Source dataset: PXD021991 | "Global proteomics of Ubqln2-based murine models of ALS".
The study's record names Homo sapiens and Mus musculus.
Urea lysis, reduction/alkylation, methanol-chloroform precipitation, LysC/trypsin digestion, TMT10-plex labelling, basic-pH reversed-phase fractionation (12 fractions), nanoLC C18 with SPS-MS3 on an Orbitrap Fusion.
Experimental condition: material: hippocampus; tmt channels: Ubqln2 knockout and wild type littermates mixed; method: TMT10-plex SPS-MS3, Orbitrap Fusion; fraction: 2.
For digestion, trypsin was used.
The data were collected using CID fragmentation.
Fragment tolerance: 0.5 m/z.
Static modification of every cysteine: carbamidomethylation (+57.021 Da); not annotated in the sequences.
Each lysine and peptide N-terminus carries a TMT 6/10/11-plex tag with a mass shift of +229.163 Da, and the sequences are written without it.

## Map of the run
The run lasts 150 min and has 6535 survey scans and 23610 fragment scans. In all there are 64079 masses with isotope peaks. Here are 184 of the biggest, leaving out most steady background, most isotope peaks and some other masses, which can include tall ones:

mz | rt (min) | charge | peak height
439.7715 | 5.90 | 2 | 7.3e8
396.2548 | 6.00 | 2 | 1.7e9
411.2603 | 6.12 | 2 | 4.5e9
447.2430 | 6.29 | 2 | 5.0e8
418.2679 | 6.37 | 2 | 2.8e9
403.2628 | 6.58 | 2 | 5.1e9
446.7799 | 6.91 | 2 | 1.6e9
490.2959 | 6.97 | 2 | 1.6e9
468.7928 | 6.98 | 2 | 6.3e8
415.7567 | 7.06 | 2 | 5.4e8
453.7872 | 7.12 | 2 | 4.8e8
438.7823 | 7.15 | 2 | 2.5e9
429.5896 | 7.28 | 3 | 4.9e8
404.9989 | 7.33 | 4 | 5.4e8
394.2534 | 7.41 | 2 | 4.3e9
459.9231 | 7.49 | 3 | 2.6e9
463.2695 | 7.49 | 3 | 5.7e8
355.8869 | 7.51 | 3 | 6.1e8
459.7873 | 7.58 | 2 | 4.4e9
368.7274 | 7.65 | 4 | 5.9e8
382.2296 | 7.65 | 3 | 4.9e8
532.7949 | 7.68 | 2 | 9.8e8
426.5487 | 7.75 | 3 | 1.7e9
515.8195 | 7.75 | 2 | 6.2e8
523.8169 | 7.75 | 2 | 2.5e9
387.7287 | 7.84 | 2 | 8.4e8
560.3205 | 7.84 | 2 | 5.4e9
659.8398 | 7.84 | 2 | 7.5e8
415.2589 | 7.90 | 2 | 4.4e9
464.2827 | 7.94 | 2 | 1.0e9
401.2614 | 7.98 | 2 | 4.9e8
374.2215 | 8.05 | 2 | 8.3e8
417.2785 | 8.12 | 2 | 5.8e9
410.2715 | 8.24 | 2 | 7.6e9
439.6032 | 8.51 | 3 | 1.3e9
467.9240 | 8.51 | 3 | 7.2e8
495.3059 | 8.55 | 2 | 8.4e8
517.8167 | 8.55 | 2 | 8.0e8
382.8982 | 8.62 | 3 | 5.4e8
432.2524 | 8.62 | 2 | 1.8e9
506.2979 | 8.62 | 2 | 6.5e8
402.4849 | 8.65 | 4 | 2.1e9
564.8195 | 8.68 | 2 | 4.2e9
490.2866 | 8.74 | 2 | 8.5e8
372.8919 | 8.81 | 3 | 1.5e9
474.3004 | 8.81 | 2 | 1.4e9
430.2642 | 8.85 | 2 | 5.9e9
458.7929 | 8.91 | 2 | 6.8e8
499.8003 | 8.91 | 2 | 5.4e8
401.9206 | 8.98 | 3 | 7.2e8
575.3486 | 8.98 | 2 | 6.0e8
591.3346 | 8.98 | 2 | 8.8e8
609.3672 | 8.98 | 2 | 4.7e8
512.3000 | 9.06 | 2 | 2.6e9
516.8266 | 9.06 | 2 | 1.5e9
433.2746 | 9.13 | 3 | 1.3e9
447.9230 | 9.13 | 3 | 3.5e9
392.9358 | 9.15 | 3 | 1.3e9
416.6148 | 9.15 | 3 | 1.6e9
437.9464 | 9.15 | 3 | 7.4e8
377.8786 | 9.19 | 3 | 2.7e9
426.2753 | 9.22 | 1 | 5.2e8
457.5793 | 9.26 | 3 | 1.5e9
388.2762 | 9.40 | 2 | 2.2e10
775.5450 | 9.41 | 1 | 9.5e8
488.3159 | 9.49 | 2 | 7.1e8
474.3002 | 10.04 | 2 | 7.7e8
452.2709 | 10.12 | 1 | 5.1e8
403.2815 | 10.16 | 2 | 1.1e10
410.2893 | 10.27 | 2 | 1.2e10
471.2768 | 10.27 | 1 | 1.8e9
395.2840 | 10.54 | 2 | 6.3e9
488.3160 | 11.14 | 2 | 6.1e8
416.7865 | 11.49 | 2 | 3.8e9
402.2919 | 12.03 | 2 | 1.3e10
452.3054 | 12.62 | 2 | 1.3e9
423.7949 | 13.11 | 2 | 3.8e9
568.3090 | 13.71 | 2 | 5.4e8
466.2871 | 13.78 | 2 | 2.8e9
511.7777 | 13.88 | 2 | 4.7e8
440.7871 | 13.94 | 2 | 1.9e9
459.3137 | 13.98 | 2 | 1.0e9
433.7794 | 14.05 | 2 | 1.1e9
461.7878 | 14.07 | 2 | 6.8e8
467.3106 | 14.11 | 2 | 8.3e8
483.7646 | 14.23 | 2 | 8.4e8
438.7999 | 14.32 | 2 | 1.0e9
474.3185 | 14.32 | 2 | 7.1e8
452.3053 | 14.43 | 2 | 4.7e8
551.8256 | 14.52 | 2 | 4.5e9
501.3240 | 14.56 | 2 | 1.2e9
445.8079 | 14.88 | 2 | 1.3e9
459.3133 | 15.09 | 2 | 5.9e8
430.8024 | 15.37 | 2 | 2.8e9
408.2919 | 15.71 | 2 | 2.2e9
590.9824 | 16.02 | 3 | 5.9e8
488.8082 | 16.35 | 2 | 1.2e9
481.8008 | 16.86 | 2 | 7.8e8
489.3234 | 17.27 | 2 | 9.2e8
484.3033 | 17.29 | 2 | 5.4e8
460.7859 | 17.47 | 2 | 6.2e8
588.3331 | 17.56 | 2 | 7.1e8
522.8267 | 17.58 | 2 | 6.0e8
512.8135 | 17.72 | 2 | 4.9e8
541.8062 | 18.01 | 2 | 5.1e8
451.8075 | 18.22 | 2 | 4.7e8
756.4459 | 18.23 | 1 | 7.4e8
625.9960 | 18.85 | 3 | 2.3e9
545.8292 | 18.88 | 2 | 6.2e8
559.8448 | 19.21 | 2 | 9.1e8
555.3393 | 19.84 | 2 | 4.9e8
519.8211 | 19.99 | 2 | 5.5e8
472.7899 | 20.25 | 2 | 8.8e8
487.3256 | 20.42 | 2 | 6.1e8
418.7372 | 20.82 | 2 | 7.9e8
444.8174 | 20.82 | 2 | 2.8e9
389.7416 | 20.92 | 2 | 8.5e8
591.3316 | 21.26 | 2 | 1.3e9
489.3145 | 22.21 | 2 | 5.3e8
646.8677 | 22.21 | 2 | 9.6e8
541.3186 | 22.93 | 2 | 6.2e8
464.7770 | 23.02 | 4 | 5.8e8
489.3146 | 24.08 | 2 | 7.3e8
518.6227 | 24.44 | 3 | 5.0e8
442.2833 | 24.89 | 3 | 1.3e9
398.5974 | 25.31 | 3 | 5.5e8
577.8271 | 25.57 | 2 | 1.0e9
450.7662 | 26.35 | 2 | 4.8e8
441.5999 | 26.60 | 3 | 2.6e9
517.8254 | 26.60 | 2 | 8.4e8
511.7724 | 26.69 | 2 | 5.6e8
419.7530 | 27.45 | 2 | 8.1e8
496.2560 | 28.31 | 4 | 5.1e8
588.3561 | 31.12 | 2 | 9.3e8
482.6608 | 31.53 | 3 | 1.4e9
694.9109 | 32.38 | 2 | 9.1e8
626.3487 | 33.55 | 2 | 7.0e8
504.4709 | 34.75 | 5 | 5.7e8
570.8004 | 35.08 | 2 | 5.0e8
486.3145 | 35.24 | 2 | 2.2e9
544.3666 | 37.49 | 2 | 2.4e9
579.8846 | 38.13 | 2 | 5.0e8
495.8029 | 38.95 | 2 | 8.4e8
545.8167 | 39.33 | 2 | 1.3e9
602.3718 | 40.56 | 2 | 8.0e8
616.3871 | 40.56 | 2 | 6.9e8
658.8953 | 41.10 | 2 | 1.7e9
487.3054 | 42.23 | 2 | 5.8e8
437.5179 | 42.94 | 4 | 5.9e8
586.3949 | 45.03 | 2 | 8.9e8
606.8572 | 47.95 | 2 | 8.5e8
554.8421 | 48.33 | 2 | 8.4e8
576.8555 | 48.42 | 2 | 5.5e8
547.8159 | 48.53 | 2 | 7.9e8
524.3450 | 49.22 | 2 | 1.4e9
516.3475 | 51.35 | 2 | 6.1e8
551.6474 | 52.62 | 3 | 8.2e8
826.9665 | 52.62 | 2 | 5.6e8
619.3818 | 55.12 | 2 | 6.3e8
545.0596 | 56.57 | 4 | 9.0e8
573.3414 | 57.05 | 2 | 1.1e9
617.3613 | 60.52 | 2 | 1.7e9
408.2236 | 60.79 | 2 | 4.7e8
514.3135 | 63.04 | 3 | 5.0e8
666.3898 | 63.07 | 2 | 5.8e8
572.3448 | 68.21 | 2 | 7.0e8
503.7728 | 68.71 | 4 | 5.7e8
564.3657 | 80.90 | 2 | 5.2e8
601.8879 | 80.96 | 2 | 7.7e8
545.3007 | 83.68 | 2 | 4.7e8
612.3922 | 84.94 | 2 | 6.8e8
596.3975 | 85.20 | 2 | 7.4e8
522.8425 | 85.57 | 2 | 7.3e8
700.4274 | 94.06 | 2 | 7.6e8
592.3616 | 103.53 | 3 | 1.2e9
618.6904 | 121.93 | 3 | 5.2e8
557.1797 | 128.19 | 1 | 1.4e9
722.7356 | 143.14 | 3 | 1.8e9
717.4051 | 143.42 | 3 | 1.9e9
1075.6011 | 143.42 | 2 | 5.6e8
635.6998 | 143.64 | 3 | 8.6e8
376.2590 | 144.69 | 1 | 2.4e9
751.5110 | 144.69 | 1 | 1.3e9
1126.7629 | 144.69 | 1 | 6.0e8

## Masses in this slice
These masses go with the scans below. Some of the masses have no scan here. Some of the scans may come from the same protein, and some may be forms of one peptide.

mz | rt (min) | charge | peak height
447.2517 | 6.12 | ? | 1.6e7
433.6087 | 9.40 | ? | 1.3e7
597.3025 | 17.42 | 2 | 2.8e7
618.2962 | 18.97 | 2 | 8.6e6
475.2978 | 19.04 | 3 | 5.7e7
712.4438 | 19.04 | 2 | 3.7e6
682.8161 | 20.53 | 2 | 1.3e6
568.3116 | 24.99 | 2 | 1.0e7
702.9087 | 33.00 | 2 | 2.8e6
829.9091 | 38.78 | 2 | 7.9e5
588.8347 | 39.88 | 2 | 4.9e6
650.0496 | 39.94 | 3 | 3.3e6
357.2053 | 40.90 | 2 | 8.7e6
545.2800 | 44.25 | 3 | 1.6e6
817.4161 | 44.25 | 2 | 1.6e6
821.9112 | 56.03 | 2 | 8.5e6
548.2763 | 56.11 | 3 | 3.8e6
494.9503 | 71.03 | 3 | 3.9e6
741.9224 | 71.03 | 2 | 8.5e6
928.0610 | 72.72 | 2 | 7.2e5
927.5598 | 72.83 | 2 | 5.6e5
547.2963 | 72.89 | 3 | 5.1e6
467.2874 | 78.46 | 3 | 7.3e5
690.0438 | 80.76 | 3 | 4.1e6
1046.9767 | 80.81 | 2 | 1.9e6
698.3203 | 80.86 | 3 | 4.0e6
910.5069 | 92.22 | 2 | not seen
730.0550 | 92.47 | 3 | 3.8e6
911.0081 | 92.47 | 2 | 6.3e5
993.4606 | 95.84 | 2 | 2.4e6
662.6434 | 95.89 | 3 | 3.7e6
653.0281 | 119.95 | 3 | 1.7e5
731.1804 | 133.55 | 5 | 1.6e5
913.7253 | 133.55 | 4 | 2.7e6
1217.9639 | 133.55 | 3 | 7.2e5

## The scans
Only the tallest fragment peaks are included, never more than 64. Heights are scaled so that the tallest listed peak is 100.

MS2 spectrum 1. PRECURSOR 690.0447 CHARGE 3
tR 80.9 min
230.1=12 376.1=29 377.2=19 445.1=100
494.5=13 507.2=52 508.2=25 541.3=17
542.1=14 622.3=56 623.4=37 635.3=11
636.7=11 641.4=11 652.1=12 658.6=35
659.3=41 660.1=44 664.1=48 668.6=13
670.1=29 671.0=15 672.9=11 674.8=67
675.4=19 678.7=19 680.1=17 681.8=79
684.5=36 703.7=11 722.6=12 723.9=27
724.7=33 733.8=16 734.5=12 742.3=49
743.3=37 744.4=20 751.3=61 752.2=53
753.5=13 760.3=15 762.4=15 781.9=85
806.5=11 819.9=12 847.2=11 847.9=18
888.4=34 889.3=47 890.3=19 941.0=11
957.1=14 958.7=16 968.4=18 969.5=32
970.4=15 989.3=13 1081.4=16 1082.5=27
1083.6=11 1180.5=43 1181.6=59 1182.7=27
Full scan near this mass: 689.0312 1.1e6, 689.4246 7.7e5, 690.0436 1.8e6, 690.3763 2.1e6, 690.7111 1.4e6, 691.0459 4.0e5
Interpretation: GPLSSAPEIVHEDMK 99%
Peak annotations: y(1) 376.1 | y(2) 507.2 | b(9)²⁺ 541.3 | y(3) 622.3 | b(11)²⁺ 659.3 | y(9)²⁺ 664.1 | b(12)²⁺ 723.9 | y(11)-H2O²⁺ 733.8 | b(6) 742.3 | y(4) 751.3 | y(5) 888.4 | b(8) 968.4 | b(9) 1081.4 | y(7)-H2O 1082.5 | y(7)-H2O isotope 1083.6 | b(10) 1180.5

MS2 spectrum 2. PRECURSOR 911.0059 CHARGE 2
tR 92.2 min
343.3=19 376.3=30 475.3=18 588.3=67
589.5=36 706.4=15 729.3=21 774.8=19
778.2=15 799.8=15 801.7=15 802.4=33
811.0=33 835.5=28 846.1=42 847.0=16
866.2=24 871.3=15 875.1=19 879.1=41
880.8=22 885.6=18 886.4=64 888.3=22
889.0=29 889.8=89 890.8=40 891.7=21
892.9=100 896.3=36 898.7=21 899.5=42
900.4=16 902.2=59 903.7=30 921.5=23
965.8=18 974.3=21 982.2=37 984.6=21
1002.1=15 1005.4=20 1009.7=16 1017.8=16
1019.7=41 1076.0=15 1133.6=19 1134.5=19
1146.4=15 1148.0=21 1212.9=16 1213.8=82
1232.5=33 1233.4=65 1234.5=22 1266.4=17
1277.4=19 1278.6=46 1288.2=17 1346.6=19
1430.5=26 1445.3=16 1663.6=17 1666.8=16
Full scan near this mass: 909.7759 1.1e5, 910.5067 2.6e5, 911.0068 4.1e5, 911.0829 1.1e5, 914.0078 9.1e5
Interpretation: LSLGSDDEADLVK via the M+1 peak 99%
Peak annotations: b(1) 343.3 | y(1) 376.3 | y(2) 475.3 | y(3) 588.3 | b(6) 802.4 | y(6)-NH3 886.4 | y(8) 1133.6 | b(10) 1232.5 | y(10) 1277.4

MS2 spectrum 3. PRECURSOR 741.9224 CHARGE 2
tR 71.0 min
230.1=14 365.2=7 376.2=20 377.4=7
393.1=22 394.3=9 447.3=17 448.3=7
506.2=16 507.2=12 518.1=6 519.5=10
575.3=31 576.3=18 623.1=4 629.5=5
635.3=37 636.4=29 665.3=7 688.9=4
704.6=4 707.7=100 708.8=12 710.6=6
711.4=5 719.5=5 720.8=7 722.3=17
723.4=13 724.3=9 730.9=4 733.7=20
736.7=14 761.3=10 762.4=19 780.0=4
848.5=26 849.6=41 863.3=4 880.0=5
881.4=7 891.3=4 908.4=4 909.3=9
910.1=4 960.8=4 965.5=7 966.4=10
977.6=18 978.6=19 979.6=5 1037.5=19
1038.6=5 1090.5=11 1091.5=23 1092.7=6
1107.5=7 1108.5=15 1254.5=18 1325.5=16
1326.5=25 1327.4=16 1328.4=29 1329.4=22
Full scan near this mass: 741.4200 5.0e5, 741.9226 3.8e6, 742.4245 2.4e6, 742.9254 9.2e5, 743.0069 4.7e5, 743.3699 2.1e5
Interpretation: YLESWGAAK 99%
Peak annotations: a(1) 365.2 | y(1) 376.2 | y(1) isotope 377.4 | b(1) 393.1 | y(2) 447.3 | y(2) isotope 448.3 | b(2) 506.2 | y(4) 575.3 | b(3) 635.3 | b(4) 722.3 | y(5) 761.3 | y(6) 848.5 | b(5) 908.4 | b(6) 965.5 | y(7) 977.6 | y(8) 1090.5 | b(8) 1107.5

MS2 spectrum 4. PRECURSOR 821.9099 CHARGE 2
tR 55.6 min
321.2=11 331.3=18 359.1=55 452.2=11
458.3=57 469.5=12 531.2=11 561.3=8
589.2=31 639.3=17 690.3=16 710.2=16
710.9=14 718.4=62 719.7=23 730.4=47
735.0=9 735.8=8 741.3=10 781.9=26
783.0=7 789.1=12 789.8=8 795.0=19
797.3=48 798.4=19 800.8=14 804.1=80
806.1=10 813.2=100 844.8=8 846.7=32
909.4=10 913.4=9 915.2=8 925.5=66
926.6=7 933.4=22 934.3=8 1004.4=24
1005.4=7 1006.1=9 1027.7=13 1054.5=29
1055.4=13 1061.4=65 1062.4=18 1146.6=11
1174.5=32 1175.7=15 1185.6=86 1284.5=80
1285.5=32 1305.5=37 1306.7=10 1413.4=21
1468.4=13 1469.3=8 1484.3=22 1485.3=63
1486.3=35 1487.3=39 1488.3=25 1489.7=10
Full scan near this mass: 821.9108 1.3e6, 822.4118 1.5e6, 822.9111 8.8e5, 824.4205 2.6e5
Interpretation: EVMEQSAGIMYR 99%
Peak annotations: a(1) 331.3 | b(1) 359.1 | y(3)-NH3 452.2 | b(2) 458.3 | a(3) 561.3 | b(3) 589.2 | y(5) 639.3 | a(4) 690.3 | y(6) 710.2 | b(4) 718.4 | y(7) 797.3 | y(7) isotope 798.4 | precursor-H2O²⁺ 813.2 | b(6)-H2O 915.2 | y(8) 925.5 | y(8) isotope 926.6 | b(6) 933.4 | b(6) isotope 934.3 | b(7) 1004.4 | b(7) isotope 1005.4 | y(9) 1054.5 | y(9) isotope 1055.4 | b(8) 1061.4 | b(8) isotope 1062.4 | a(9) 1146.6 | b(9) 1174.5 | b(9) isotope 1175.7 | y(10) 1185.6 | y(11) 1284.5 | y(11) isotope 1285.5 | b(10) 1305.5 | b(10) isotope 1306.7

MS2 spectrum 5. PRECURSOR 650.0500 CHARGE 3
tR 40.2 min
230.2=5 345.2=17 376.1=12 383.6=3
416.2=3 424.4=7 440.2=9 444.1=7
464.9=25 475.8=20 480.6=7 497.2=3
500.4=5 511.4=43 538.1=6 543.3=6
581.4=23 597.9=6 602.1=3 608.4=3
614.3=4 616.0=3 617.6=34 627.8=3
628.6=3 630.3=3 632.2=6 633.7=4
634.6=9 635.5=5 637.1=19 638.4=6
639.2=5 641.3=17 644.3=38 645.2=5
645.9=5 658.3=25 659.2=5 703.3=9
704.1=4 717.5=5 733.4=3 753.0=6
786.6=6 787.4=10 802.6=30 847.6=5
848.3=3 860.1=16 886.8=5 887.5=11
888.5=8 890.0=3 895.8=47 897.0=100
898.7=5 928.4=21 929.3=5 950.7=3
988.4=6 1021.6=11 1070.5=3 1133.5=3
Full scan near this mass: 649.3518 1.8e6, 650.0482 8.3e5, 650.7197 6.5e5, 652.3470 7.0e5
Interpretation: DVVDESNINKK 99%
Peak annotations: b(1) 345.2 | y(1) 376.1 | a(2) 416.2 | b(2) 444.1 | y(5)²⁺ 538.1 | b(3) 543.3 | y(6)²⁺ 581.4 | b(9)²⁺ 608.4 | y(7)-H2O²⁺ or y(7)-NH3²⁺ 637.1 | precursor-H2O³⁺ 644.3 | y(7)²⁺ 645.9 | b(4) 658.3 | b(4) isotope 659.2 | y(8)²⁺ 703.3 | y(2) 733.4 | y(9)²⁺ 753.0 | b(5) 787.4 | y(10)²⁺ 802.6 | y(3) 847.6 | b(7) 988.4

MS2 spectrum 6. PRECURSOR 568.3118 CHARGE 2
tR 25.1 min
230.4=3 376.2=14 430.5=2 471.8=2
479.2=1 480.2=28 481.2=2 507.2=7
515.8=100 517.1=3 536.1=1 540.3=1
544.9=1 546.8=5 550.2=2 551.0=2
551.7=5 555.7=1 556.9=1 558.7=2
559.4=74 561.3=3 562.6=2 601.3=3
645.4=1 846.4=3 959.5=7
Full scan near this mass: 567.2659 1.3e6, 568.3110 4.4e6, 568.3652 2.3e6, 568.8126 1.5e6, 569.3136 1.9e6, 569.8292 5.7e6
Interpretation: SLSQSNLAS 85%
Peak annotations: precursor-H2O²⁺ 559.4 | y(6)-H2O 601.3 | b(4) 645.4 | b(6) 846.4 | b(7) 959.5

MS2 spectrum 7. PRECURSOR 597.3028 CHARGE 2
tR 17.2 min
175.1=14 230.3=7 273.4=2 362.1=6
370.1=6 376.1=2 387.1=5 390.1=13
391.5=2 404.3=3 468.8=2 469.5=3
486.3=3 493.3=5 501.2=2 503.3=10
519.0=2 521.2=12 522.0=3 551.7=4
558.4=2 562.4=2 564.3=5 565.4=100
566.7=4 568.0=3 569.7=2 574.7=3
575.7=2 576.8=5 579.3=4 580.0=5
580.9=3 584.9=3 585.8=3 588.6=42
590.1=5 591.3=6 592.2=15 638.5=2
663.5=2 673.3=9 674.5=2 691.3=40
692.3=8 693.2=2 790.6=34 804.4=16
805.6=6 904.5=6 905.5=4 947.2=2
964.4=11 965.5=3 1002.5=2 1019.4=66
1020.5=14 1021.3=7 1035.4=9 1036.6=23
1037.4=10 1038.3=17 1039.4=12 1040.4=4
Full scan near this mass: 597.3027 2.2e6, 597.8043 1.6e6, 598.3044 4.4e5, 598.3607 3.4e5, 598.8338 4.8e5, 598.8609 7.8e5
Interpretation: CMAVVNDR 99%
Peak annotations: y(1) 175.1 | a(1) 362.1 | y(3)-NH3 387.1 | b(1) 390.1 | y(3) 404.3 | y(4)-NH3 486.3 | a(2) 493.3 | y(4) or b(2)-H2O 503.3 | b(2) 521.2 | b(2) isotope 522.0 | a(3) 564.3 | precursor-H2O²⁺ 588.6 | b(3) 592.2 | y(6) 673.3 | y(6) isotope 674.5 | b(4) 691.3 | b(4) isotope 692.3 | y(7) 804.4 | y(7) isotope 805.6 | b(6) 904.5 | b(6) isotope 905.5 | b(7)-NH3 1002.5 | b(7) 1019.4 | b(7) isotope 1020.5

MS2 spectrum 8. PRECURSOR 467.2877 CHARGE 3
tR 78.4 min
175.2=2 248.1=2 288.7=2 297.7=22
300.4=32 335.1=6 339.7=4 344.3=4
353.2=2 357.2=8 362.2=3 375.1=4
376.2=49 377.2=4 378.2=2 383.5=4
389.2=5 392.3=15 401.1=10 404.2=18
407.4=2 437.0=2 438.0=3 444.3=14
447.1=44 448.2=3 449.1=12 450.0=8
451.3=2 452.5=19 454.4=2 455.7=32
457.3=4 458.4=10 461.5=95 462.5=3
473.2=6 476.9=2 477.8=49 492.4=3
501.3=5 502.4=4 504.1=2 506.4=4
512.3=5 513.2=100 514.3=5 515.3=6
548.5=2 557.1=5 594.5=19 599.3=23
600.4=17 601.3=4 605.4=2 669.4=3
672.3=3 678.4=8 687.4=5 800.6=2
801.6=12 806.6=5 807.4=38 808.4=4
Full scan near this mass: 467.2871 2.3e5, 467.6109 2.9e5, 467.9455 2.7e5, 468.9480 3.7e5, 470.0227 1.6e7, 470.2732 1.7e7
Interpretation: LTGVSNPITIR 99%
Peak annotations: y(5)²⁺ 300.4 | y(6)²⁺ 357.2 | y(3) 389.2 | y(7)²⁺ or b(6)²⁺ 401.1 | b(2) 444.3 | precursor-H2O³⁺ 461.5 | a(3) 473.2 | b(3) 501.3 | y(5) 599.3 | b(5) 687.4 | b(6) 801.6

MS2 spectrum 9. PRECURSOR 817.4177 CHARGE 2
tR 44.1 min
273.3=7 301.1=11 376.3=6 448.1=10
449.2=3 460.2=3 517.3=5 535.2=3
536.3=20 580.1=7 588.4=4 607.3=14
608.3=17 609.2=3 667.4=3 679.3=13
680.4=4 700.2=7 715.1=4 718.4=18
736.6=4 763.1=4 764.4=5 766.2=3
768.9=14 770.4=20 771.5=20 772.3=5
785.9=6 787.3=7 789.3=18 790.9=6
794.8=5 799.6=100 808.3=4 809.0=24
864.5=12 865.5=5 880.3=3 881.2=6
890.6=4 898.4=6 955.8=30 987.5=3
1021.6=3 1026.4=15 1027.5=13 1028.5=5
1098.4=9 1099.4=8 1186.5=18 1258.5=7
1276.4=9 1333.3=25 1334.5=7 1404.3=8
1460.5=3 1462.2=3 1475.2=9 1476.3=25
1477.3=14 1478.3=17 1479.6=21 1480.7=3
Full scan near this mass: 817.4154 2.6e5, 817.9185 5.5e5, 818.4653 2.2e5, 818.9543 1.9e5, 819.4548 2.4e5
Interpretation: AFCAGQYACK 99%
Peak annotations: a(1) 273.3 | b(1) 301.1 | y(1) 376.3 | b(2) 448.1 | b(2) isotope 449.2 | y(2) 536.3 | y(3) 607.3 | b(3) 608.3 | b(3) isotope 609.2 | y(9)²⁺ 667.4 | b(4) 679.3 | b(4) isotope 680.4 | b(5)-H2O 718.4 | y(4) 770.4 | b(6) 864.5 | b(6) isotope 865.5 | y(5) 898.4 | y(7) 1026.4 | b(7) 1027.5 | b(7) isotope 1028.5 | b(8) 1098.4 | y(8) 1186.5 | b(9) 1258.5

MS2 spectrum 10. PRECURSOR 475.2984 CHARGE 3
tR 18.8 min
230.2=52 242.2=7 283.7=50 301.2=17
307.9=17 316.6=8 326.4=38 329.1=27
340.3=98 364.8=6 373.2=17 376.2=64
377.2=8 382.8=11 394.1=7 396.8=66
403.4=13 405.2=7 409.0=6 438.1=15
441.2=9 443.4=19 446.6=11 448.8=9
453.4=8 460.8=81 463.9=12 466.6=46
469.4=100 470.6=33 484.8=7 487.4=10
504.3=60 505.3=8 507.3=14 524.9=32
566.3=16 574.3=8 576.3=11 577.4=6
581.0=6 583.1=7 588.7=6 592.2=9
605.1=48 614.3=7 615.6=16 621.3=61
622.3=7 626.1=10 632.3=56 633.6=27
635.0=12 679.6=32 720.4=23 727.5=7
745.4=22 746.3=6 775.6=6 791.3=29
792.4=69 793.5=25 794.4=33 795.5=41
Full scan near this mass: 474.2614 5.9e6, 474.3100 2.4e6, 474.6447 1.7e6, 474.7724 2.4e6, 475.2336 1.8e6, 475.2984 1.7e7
Interpretation: AHQILQQK 99%
Peak annotations: b(3)²⁺ 283.7 | b(1) 301.2 | y(3)²⁺ 316.6 | b(4)²⁺ 340.3 | y(4)²⁺ 373.2 | y(1) 376.2 | y(1) isotope 377.2 | b(5)²⁺ 396.8 | b(2) 438.1 | b(6)²⁺ 460.8 | precursor-H2O³⁺ 469.4 | y(2) 504.3 | y(2) isotope 505.3 | b(7)²⁺ 524.9 | b(3) 566.3 | y(3)-H2O 614.3 | y(3) 632.3 | y(4) 745.4 | y(4) isotope 746.3 | b(5) 792.4 | b(5) isotope 793.5

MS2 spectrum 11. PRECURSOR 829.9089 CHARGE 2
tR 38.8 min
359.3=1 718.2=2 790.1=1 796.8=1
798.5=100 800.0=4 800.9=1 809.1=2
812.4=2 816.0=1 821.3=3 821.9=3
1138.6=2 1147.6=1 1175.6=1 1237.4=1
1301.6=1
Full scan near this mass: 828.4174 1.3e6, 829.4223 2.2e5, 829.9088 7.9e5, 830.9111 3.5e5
Interpretation: EVMEQSAGIM[+15.9949]YR 55% / EVM[+15.9949]EQSAGIMYR 5%
Peak annotations for the leading candidate: no ion series assigned

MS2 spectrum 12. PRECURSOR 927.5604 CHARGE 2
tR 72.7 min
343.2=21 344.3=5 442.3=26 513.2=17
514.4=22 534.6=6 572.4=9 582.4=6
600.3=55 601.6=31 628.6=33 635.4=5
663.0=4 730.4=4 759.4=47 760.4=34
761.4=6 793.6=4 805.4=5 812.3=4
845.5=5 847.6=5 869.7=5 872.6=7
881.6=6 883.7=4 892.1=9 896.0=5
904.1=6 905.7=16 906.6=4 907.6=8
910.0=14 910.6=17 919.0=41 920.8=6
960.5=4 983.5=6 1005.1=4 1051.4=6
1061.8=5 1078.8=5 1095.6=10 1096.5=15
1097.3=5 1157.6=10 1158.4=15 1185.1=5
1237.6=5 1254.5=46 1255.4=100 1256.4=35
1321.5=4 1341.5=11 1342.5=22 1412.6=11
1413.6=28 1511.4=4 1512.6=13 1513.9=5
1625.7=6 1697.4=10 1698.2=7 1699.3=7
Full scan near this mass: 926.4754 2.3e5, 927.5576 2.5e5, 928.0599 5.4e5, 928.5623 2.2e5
Interpretation: IVASPPSTLPQGTK 99%
Peak annotations: b(1) 343.2 | b(2) 442.3 | b(3) 513.2 | a(4) 572.4 | b(4)-H2O 582.4 | b(4) 600.3 | y(5) 759.4 | y(6) 872.6 | b(7) 881.6 | precursor-H2O²⁺ 919.0 | b(9) 1095.6 | y(9) 1157.6 | y(10)-NH3 1237.6 | y(10) 1254.5 | y(11) 1341.5 | y(12) 1412.6

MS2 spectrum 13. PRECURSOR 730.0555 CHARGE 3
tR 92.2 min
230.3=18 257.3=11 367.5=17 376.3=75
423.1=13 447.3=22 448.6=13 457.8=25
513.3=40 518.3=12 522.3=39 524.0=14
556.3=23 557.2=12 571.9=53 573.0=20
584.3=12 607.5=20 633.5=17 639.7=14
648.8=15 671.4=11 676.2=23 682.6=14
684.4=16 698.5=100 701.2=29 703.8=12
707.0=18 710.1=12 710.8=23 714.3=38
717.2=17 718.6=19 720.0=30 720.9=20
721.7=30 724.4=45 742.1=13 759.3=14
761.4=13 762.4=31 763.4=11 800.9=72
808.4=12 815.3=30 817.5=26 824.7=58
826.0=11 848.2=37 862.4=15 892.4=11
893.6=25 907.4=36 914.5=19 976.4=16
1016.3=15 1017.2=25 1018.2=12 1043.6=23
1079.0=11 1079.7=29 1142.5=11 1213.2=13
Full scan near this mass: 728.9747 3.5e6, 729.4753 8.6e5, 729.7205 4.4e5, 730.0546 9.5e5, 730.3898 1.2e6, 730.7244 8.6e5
Interpretation: none found

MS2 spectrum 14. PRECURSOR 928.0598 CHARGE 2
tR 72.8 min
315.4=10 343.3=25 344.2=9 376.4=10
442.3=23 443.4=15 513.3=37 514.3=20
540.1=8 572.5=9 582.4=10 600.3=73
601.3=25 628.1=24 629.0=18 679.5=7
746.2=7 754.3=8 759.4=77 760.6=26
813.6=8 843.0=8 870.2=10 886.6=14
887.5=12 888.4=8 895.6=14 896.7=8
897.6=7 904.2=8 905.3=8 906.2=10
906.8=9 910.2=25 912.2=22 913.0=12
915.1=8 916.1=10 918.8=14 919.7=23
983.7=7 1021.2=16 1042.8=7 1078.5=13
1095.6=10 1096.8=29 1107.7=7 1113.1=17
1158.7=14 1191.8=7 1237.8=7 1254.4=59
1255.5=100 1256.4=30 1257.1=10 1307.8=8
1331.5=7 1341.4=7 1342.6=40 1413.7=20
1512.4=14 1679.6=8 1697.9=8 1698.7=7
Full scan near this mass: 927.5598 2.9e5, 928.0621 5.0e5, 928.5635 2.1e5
Interpretation: IVASPPSTLPQGTK via the M+1 peak 65%
Peak annotations: b(1) 343.3 | y(1) 376.4 | b(2) 442.3 | b(3) 513.3 | b(4)-H2O 582.4 | b(4) 600.3 | b(4) isotope 601.3 | y(10)²⁺ 628.1 | b(5)-H2O 679.5 | y(5) 759.4 | y(5) isotope 760.6 | precursor-H2O²⁺ 918.8 | b(9) 1095.6 | y(10)-NH3 1237.8 | y(10) 1254.4

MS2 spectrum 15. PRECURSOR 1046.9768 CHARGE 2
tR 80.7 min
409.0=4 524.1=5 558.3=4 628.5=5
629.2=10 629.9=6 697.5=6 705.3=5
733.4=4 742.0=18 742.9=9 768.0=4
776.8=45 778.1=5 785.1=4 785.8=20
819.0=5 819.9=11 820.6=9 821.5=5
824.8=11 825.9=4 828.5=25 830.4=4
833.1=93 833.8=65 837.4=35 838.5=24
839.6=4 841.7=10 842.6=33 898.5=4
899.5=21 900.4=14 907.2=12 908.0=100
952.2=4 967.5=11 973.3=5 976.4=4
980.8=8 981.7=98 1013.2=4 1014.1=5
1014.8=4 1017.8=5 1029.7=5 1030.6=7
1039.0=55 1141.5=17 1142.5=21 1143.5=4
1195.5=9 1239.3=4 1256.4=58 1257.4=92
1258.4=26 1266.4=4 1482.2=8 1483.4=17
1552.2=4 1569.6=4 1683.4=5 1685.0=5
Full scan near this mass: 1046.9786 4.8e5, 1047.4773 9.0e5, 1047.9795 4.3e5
Interpretation: HMAQMANQDPESIMFN 99%
Peak annotations: y(4) 524.1 | b(9)²⁺ 629.2 | b(4) 697.5 | b(11)²⁺ 742.0 | b(5) 828.5 | y(7) 837.4 | y(7) isotope 838.5 | b(6) 899.5 | b(6) isotope 900.4 | precursor-NH3²⁺ 1039.0 | b(8) 1141.5 | b(9) 1256.4 | b(12) 1569.6

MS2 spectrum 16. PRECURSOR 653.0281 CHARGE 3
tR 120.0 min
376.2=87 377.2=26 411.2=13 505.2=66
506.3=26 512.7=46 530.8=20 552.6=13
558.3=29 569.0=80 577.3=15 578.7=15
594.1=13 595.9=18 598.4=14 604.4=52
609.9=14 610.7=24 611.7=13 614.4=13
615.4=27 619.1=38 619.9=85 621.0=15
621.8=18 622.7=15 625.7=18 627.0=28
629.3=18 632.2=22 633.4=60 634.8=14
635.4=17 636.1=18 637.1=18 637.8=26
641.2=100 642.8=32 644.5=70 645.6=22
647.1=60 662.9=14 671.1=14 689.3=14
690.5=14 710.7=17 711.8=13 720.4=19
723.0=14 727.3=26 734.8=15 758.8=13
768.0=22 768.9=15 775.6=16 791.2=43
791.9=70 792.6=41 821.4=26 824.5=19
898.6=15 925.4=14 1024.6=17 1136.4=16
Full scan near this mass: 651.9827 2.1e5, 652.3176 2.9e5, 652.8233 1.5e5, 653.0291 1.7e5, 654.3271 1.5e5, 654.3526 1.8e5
Interpretation: FMSSIEVITSQEK 99%
Peak annotations: y(1) 376.2 | y(5)²⁺ 411.2 | y(2) 505.2 | y(2) isotope 506.3 | b(7)²⁺ 512.7 | b(8)²⁺ 569.0 | b(9)²⁺ 619.1 | y(3) 633.4 | precursor-H2O³⁺ 647.1 | b(10)²⁺ 662.9 | y(4) 720.4 | b(11)²⁺ 727.3 | b(12)²⁺ 791.9 | y(5) 821.4

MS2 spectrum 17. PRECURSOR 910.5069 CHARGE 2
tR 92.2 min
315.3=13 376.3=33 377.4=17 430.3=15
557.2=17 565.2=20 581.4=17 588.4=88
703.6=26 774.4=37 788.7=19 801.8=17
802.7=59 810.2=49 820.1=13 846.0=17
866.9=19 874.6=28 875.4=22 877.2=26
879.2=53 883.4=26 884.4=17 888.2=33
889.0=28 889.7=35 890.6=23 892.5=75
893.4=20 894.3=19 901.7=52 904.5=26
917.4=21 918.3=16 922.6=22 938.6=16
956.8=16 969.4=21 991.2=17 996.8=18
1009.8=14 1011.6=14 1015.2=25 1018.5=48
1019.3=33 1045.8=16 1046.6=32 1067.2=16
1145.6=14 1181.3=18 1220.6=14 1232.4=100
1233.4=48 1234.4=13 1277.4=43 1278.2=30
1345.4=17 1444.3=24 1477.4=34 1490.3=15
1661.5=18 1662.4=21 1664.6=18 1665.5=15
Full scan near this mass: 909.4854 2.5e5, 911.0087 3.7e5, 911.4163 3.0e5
Interpretation: LSLGSDDEADLVK 99%
Peak annotations: a(1) 315.3 | y(1) 376.3 | b(2) 430.3 | y(3) 588.4 | y(4) 703.6 | y(5) 774.4 | precursor-H2O²⁺ 901.7 | b(7) 917.4 | y(7) 1018.5 | y(7) isotope 1019.3 | b(8) 1046.6 | y(9) 1220.6 | b(10) 1232.4 | b(10) isotope 1233.4 | y(10) 1277.4 | y(10) isotope 1278.2 | y(12) 1477.4

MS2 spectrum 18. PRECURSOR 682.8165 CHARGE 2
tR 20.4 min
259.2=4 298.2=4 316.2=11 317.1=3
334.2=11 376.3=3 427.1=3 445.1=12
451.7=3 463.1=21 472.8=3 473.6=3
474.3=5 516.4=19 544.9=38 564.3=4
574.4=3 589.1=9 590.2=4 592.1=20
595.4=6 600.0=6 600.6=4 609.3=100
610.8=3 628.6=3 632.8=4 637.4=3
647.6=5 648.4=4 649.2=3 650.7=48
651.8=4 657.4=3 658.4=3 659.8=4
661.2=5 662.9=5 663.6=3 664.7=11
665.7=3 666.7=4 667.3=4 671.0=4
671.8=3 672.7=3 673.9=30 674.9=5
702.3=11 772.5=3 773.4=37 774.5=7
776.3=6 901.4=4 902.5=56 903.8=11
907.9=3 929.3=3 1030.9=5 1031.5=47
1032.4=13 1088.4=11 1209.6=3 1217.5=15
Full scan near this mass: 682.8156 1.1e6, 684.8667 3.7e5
Interpretation: ETELAEEGEE 99%
Peak annotations: y(3) 334.2 | y(4)-H2O 445.1 | y(4) 463.1 | b(3) 589.1 | b(3) isotope 590.2 | y(5) 592.1 | precursor-H2O²⁺ 673.9 | b(4) 702.3 | b(5) 773.4 | b(5) isotope 774.5 | y(7) 776.3 | b(6) 902.5 | b(7) 1031.5 | b(7) isotope 1032.4 | b(8) 1088.4 | b(9) 1217.5

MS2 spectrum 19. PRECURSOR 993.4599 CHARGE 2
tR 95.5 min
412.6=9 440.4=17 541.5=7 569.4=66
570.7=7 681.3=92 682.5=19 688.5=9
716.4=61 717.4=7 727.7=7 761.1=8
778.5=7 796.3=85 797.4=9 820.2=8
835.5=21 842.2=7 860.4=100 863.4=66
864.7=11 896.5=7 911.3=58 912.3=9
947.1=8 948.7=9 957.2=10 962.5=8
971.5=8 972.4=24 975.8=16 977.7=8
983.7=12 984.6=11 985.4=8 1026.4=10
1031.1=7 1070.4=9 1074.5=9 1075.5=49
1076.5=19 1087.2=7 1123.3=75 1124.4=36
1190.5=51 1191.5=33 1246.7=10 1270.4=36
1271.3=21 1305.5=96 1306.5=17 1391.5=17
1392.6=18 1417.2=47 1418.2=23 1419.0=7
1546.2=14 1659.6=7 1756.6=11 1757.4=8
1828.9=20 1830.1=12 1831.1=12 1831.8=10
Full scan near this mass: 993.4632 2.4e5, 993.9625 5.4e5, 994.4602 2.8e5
Interpretation: PLEFFPDDDCTSSAR 99%
Peak annotations: b(2) 440.4 | a(3) 541.5 | b(3) 569.4 | y(6) 681.3 | y(6) isotope 682.5 | a(4) 688.5 | b(4) 716.4 | b(4) isotope 717.4 | y(7)-H2O 778.5 | y(7) 796.3 | y(7) isotope 797.4 | a(5) 835.5 | b(5) 863.4 | y(8) 911.3 | y(8) isotope 912.3 | y(9) 1026.4 | b(7) 1075.5 | b(7) isotope 1076.5 | y(10) 1123.3 | y(10) isotope 1124.4 | b(8) 1190.5 | b(8) isotope 1191.5 | y(11) 1270.4 | y(11) isotope 1271.3 | b(9) 1305.5 | b(9) isotope 1306.5 | y(12) 1417.2 | y(12) isotope 1418.2 | y(14) 1659.6

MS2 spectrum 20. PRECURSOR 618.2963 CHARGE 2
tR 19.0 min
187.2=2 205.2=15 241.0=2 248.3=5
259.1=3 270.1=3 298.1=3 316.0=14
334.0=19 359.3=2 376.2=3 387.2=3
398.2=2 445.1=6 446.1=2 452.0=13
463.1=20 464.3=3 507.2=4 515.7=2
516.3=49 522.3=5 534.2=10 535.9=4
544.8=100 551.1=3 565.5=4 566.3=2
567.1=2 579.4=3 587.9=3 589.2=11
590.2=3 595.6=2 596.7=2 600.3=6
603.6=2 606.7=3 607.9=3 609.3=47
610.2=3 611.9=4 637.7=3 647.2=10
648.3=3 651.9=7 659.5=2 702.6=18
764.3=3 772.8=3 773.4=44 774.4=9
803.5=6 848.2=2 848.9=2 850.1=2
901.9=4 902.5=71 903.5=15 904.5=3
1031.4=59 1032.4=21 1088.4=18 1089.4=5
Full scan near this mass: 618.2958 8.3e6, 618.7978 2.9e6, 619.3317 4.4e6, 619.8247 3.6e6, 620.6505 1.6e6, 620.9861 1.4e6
Relative to scan 18, this peptide measures about 129.04 Da lighter. Recurring here: scan 18's b(3), b(4), b(5), b(6), b(7) and b(8). Moved by the same mass: that scan's y(3) to 205.2 (y(2) here), y(4) to 334.0 (y(3) here), y(5) to 463.1 (y(4) here), y(7) to 647.2 (y(6) here).
Interpretation: ETELAEEGE 99%
Peak annotations: y(2) 205.2 | y(3)-H2O 316.0 | y(3) 334.0 | b(1) 359.3 | y(4)-H2O 445.1 | y(4)-H2O isotope 446.1 | y(4) 463.1 | y(5) 534.2 | b(3) 589.2 | b(3) isotope 590.2 | precursor-H2O²⁺ 609.3 | y(6) 647.2 | y(6) isotope 648.3 | b(4) 702.6 | b(5) 773.4 | b(5) isotope 774.4 | b(6) 902.5 | b(6) isotope 903.5 | b(7) 1031.4 | b(7) isotope 1032.4 | b(8) 1088.4 | b(8) isotope 1089.4

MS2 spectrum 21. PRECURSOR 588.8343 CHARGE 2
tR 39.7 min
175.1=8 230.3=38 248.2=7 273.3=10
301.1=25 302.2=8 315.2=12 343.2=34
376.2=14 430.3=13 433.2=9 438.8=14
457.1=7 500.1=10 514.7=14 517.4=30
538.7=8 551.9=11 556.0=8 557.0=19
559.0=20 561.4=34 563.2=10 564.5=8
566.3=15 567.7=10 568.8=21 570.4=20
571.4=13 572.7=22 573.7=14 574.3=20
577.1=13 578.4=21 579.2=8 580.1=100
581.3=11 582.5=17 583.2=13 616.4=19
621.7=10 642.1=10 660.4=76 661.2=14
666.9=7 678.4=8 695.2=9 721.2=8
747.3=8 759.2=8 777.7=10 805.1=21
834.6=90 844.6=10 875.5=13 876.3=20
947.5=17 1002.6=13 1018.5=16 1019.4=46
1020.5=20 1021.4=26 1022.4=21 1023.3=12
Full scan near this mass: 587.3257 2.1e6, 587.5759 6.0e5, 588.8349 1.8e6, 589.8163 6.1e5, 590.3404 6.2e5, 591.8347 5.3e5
Interpretation: LSMVPSSAR 99%
Peak annotations: y(1) 175.1 | y(3)-H2O or a(1) 315.2 | b(1) 343.2 | b(2) 430.3 | y(5) 517.4 | b(3) 561.4 | precursor-H2O²⁺ 580.1 | y(6) 616.4 | b(4) 660.4 | b(4) isotope 661.2 | y(7) 747.3 | y(8) 834.6 | b(6) 844.6 | b(8) 1002.6

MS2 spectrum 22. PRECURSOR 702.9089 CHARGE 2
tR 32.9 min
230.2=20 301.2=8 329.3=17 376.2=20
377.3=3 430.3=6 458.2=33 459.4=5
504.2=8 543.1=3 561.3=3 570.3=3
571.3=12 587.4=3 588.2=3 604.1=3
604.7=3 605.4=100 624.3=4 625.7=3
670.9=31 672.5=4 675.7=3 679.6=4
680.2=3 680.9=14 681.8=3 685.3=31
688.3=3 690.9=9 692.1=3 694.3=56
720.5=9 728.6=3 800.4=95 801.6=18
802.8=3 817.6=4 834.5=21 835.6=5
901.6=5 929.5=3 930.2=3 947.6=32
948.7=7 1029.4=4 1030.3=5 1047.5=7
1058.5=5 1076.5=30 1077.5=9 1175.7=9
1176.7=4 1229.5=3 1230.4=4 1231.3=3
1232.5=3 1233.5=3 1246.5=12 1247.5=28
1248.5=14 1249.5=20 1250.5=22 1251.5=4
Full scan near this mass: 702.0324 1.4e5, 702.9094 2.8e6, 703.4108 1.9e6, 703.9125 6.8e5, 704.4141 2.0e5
Interpretation: VELNDTQK 99%
Peak annotations: a(1) 301.2 | b(1) 329.3 | y(1) 376.2 | y(1) isotope 377.3 | a(2) 430.3 | b(2) 458.2 | b(2) isotope 459.4 | y(2) 504.2 | b(3) 571.3 | y(3)-H2O 587.4 | y(3)-NH3 588.2 | y(3) 605.4 | b(4) 685.3 | precursor-H2O²⁺ 694.3 | y(4) 720.5 | b(5) 800.4 | y(5) 834.5 | y(5) isotope 835.6 | b(6) 901.6 | y(6)-H2O 929.5 | y(6) 947.6 | y(6) isotope 948.7 | b(7) 1029.4 | y(7)-H2O 1058.5 | y(7) 1076.5 | y(7) isotope 1077.5

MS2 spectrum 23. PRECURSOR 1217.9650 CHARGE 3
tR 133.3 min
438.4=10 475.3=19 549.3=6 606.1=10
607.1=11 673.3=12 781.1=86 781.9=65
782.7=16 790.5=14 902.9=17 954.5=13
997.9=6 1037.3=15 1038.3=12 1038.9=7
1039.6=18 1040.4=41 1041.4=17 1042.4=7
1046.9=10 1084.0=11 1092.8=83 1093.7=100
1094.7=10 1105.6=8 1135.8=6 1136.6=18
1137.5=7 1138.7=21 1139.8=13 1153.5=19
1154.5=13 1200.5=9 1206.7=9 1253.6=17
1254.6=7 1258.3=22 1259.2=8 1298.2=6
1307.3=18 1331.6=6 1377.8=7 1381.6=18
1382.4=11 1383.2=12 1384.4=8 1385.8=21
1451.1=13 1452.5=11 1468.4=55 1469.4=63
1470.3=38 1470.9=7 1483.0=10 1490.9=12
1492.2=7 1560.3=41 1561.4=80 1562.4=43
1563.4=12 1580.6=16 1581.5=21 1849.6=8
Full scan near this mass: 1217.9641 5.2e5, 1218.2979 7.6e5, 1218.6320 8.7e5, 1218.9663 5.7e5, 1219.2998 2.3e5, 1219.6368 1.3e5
Interpretation: SLDGAPIGVVDQSPPGEGSVPGPGVISYTTIQDGR 90%
Peak annotations: y(4) 475.3 | b(5) 673.3 | y(15)²⁺ 781.1 | y(7) 790.5 | y(18)²⁺ 902.9 | b(9) 1039.6 | y(9) 1040.4 | y(9) isotope 1041.4 | b(20)²⁺ 1046.9 | y(22)²⁺ 1092.8 | b(10) 1138.7 | b(10) isotope 1139.8 | y(10) 1153.5 | y(10) isotope 1154.5 | b(24)²⁺ or y(24)²⁺ 1200.5 | b(11) 1253.6 | b(11) isotope 1254.6 | y(26)²⁺ 1307.3 | b(12) 1381.6

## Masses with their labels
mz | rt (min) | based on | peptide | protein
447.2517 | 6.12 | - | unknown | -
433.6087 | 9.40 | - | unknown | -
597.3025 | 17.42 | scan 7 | CMAVVNDR | Mapk8ip3
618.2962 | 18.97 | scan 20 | ETELAEEGE | Epb41l2
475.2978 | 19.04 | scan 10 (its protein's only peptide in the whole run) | AHQILQQK | Plch2 (rests on one peptide)
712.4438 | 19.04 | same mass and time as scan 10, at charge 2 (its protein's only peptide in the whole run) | AHQILQQK | Plch2 (rests on one peptide)
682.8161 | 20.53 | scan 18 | ETELAEEGEE | Epb41l2
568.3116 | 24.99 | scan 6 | SLSQSNLAS | Adcy2
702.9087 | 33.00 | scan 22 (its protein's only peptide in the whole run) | VELNDTQK | Cetn4 (rests on one peptide)
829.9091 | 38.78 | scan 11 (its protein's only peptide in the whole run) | EVMEQSAGIM[+15.9949]YR (uncertain) | Lypd1, if the peptide is right (rests on one peptide)
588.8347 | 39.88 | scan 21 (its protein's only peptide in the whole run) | LSMVPSSAR | Flad1 (rests on one peptide)
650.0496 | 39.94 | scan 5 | DVVDESNINKK | Nf1
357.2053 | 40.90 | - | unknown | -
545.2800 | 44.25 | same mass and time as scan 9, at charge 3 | AFCAGQYACK | Itfg2
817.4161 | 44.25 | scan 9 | AFCAGQYACK | Itfg2
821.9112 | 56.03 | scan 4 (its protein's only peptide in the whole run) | EVMEQSAGIMYR | Lypd1 (rests on one peptide)
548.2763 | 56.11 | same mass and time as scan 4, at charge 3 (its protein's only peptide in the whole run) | EVMEQSAGIMYR | Lypd1 (rests on one peptide)
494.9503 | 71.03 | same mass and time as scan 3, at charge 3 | YLESWGAAK | Adcy2 (or a close relative)
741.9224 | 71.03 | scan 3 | YLESWGAAK | Adcy2 (or a close relative)
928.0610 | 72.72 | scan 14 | IVASPPSTLPQGTK via the M+1 peak (uncertain) | Cttnbp2, if the peptide is right
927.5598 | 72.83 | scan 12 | IVASPPSTLPQGTK | Cttnbp2
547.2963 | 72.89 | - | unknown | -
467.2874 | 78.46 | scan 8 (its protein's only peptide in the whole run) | LTGVSNPITIR | Olfm2 (rests on one peptide)
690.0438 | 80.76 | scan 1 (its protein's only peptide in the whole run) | GPLSSAPEIVHEDMK | Cdk16 (rests on one peptide)
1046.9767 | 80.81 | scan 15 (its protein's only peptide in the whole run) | HMAQMANQDPESIMFN | Clcn4 (rests on one peptide)
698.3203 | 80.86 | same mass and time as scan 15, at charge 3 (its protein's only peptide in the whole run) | HMAQMANQDPESIMFN | Clcn4 (rests on one peptide)
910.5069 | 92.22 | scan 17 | LSLGSDDEADLVK | Cttnbp2
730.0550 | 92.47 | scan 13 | unknown | -
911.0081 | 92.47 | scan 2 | LSLGSDDEADLVK via the M+1 peak | Cttnbp2
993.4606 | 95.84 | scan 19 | PLEFFPDDDCTSSAR | Mapk8ip3
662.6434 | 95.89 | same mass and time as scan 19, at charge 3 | PLEFFPDDDCTSSAR | Mapk8ip3
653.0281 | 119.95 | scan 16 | FMSSIEVITSQEK | Slc8a1
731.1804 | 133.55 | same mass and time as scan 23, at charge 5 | SLDGAPIGVVDQSPPGEGSVPGPGVISYTTIQDGR | Epb41l2
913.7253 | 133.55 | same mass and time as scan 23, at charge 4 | SLDGAPIGVVDQSPPGEGSVPGPGVISYTTIQDGR | Epb41l2
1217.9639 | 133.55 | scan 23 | SLDGAPIGVVDQSPPGEGSVPGPGVISYTTIQDGR | Epb41l2

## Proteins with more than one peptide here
- Scans 2, 12 and 17: 2 peptides of Cortactin-binding protein 2 (Cttnbp2, B9EJA2). These scans cover residues 573-586 and 1506-1518 of its 1648 residues. Scan 14 may belong here too.
- Scans 3 and 6: 2 peptides of Adenylate cyclase type 2 (Adcy2, Q80TL1). These scans cover residues 496-504 and 1082-1090 of its 1090 residues. 1 of the peptides could also come from a close relative.
- Scans 7 and 19: 2 peptides of C-Jun-amino-terminal kinase-interacting protein 3 (Mapk8ip3, Q9ESN9). These scans cover residues 626-640 and 1052-1059 of its 1337 residues.
- Scans 18, 20 and 23: 3 peptides of Band 4.1-like protein 2 (Epb41l2, O70318). These scans cover residues 543-577 and 979-988 of its 988 residues.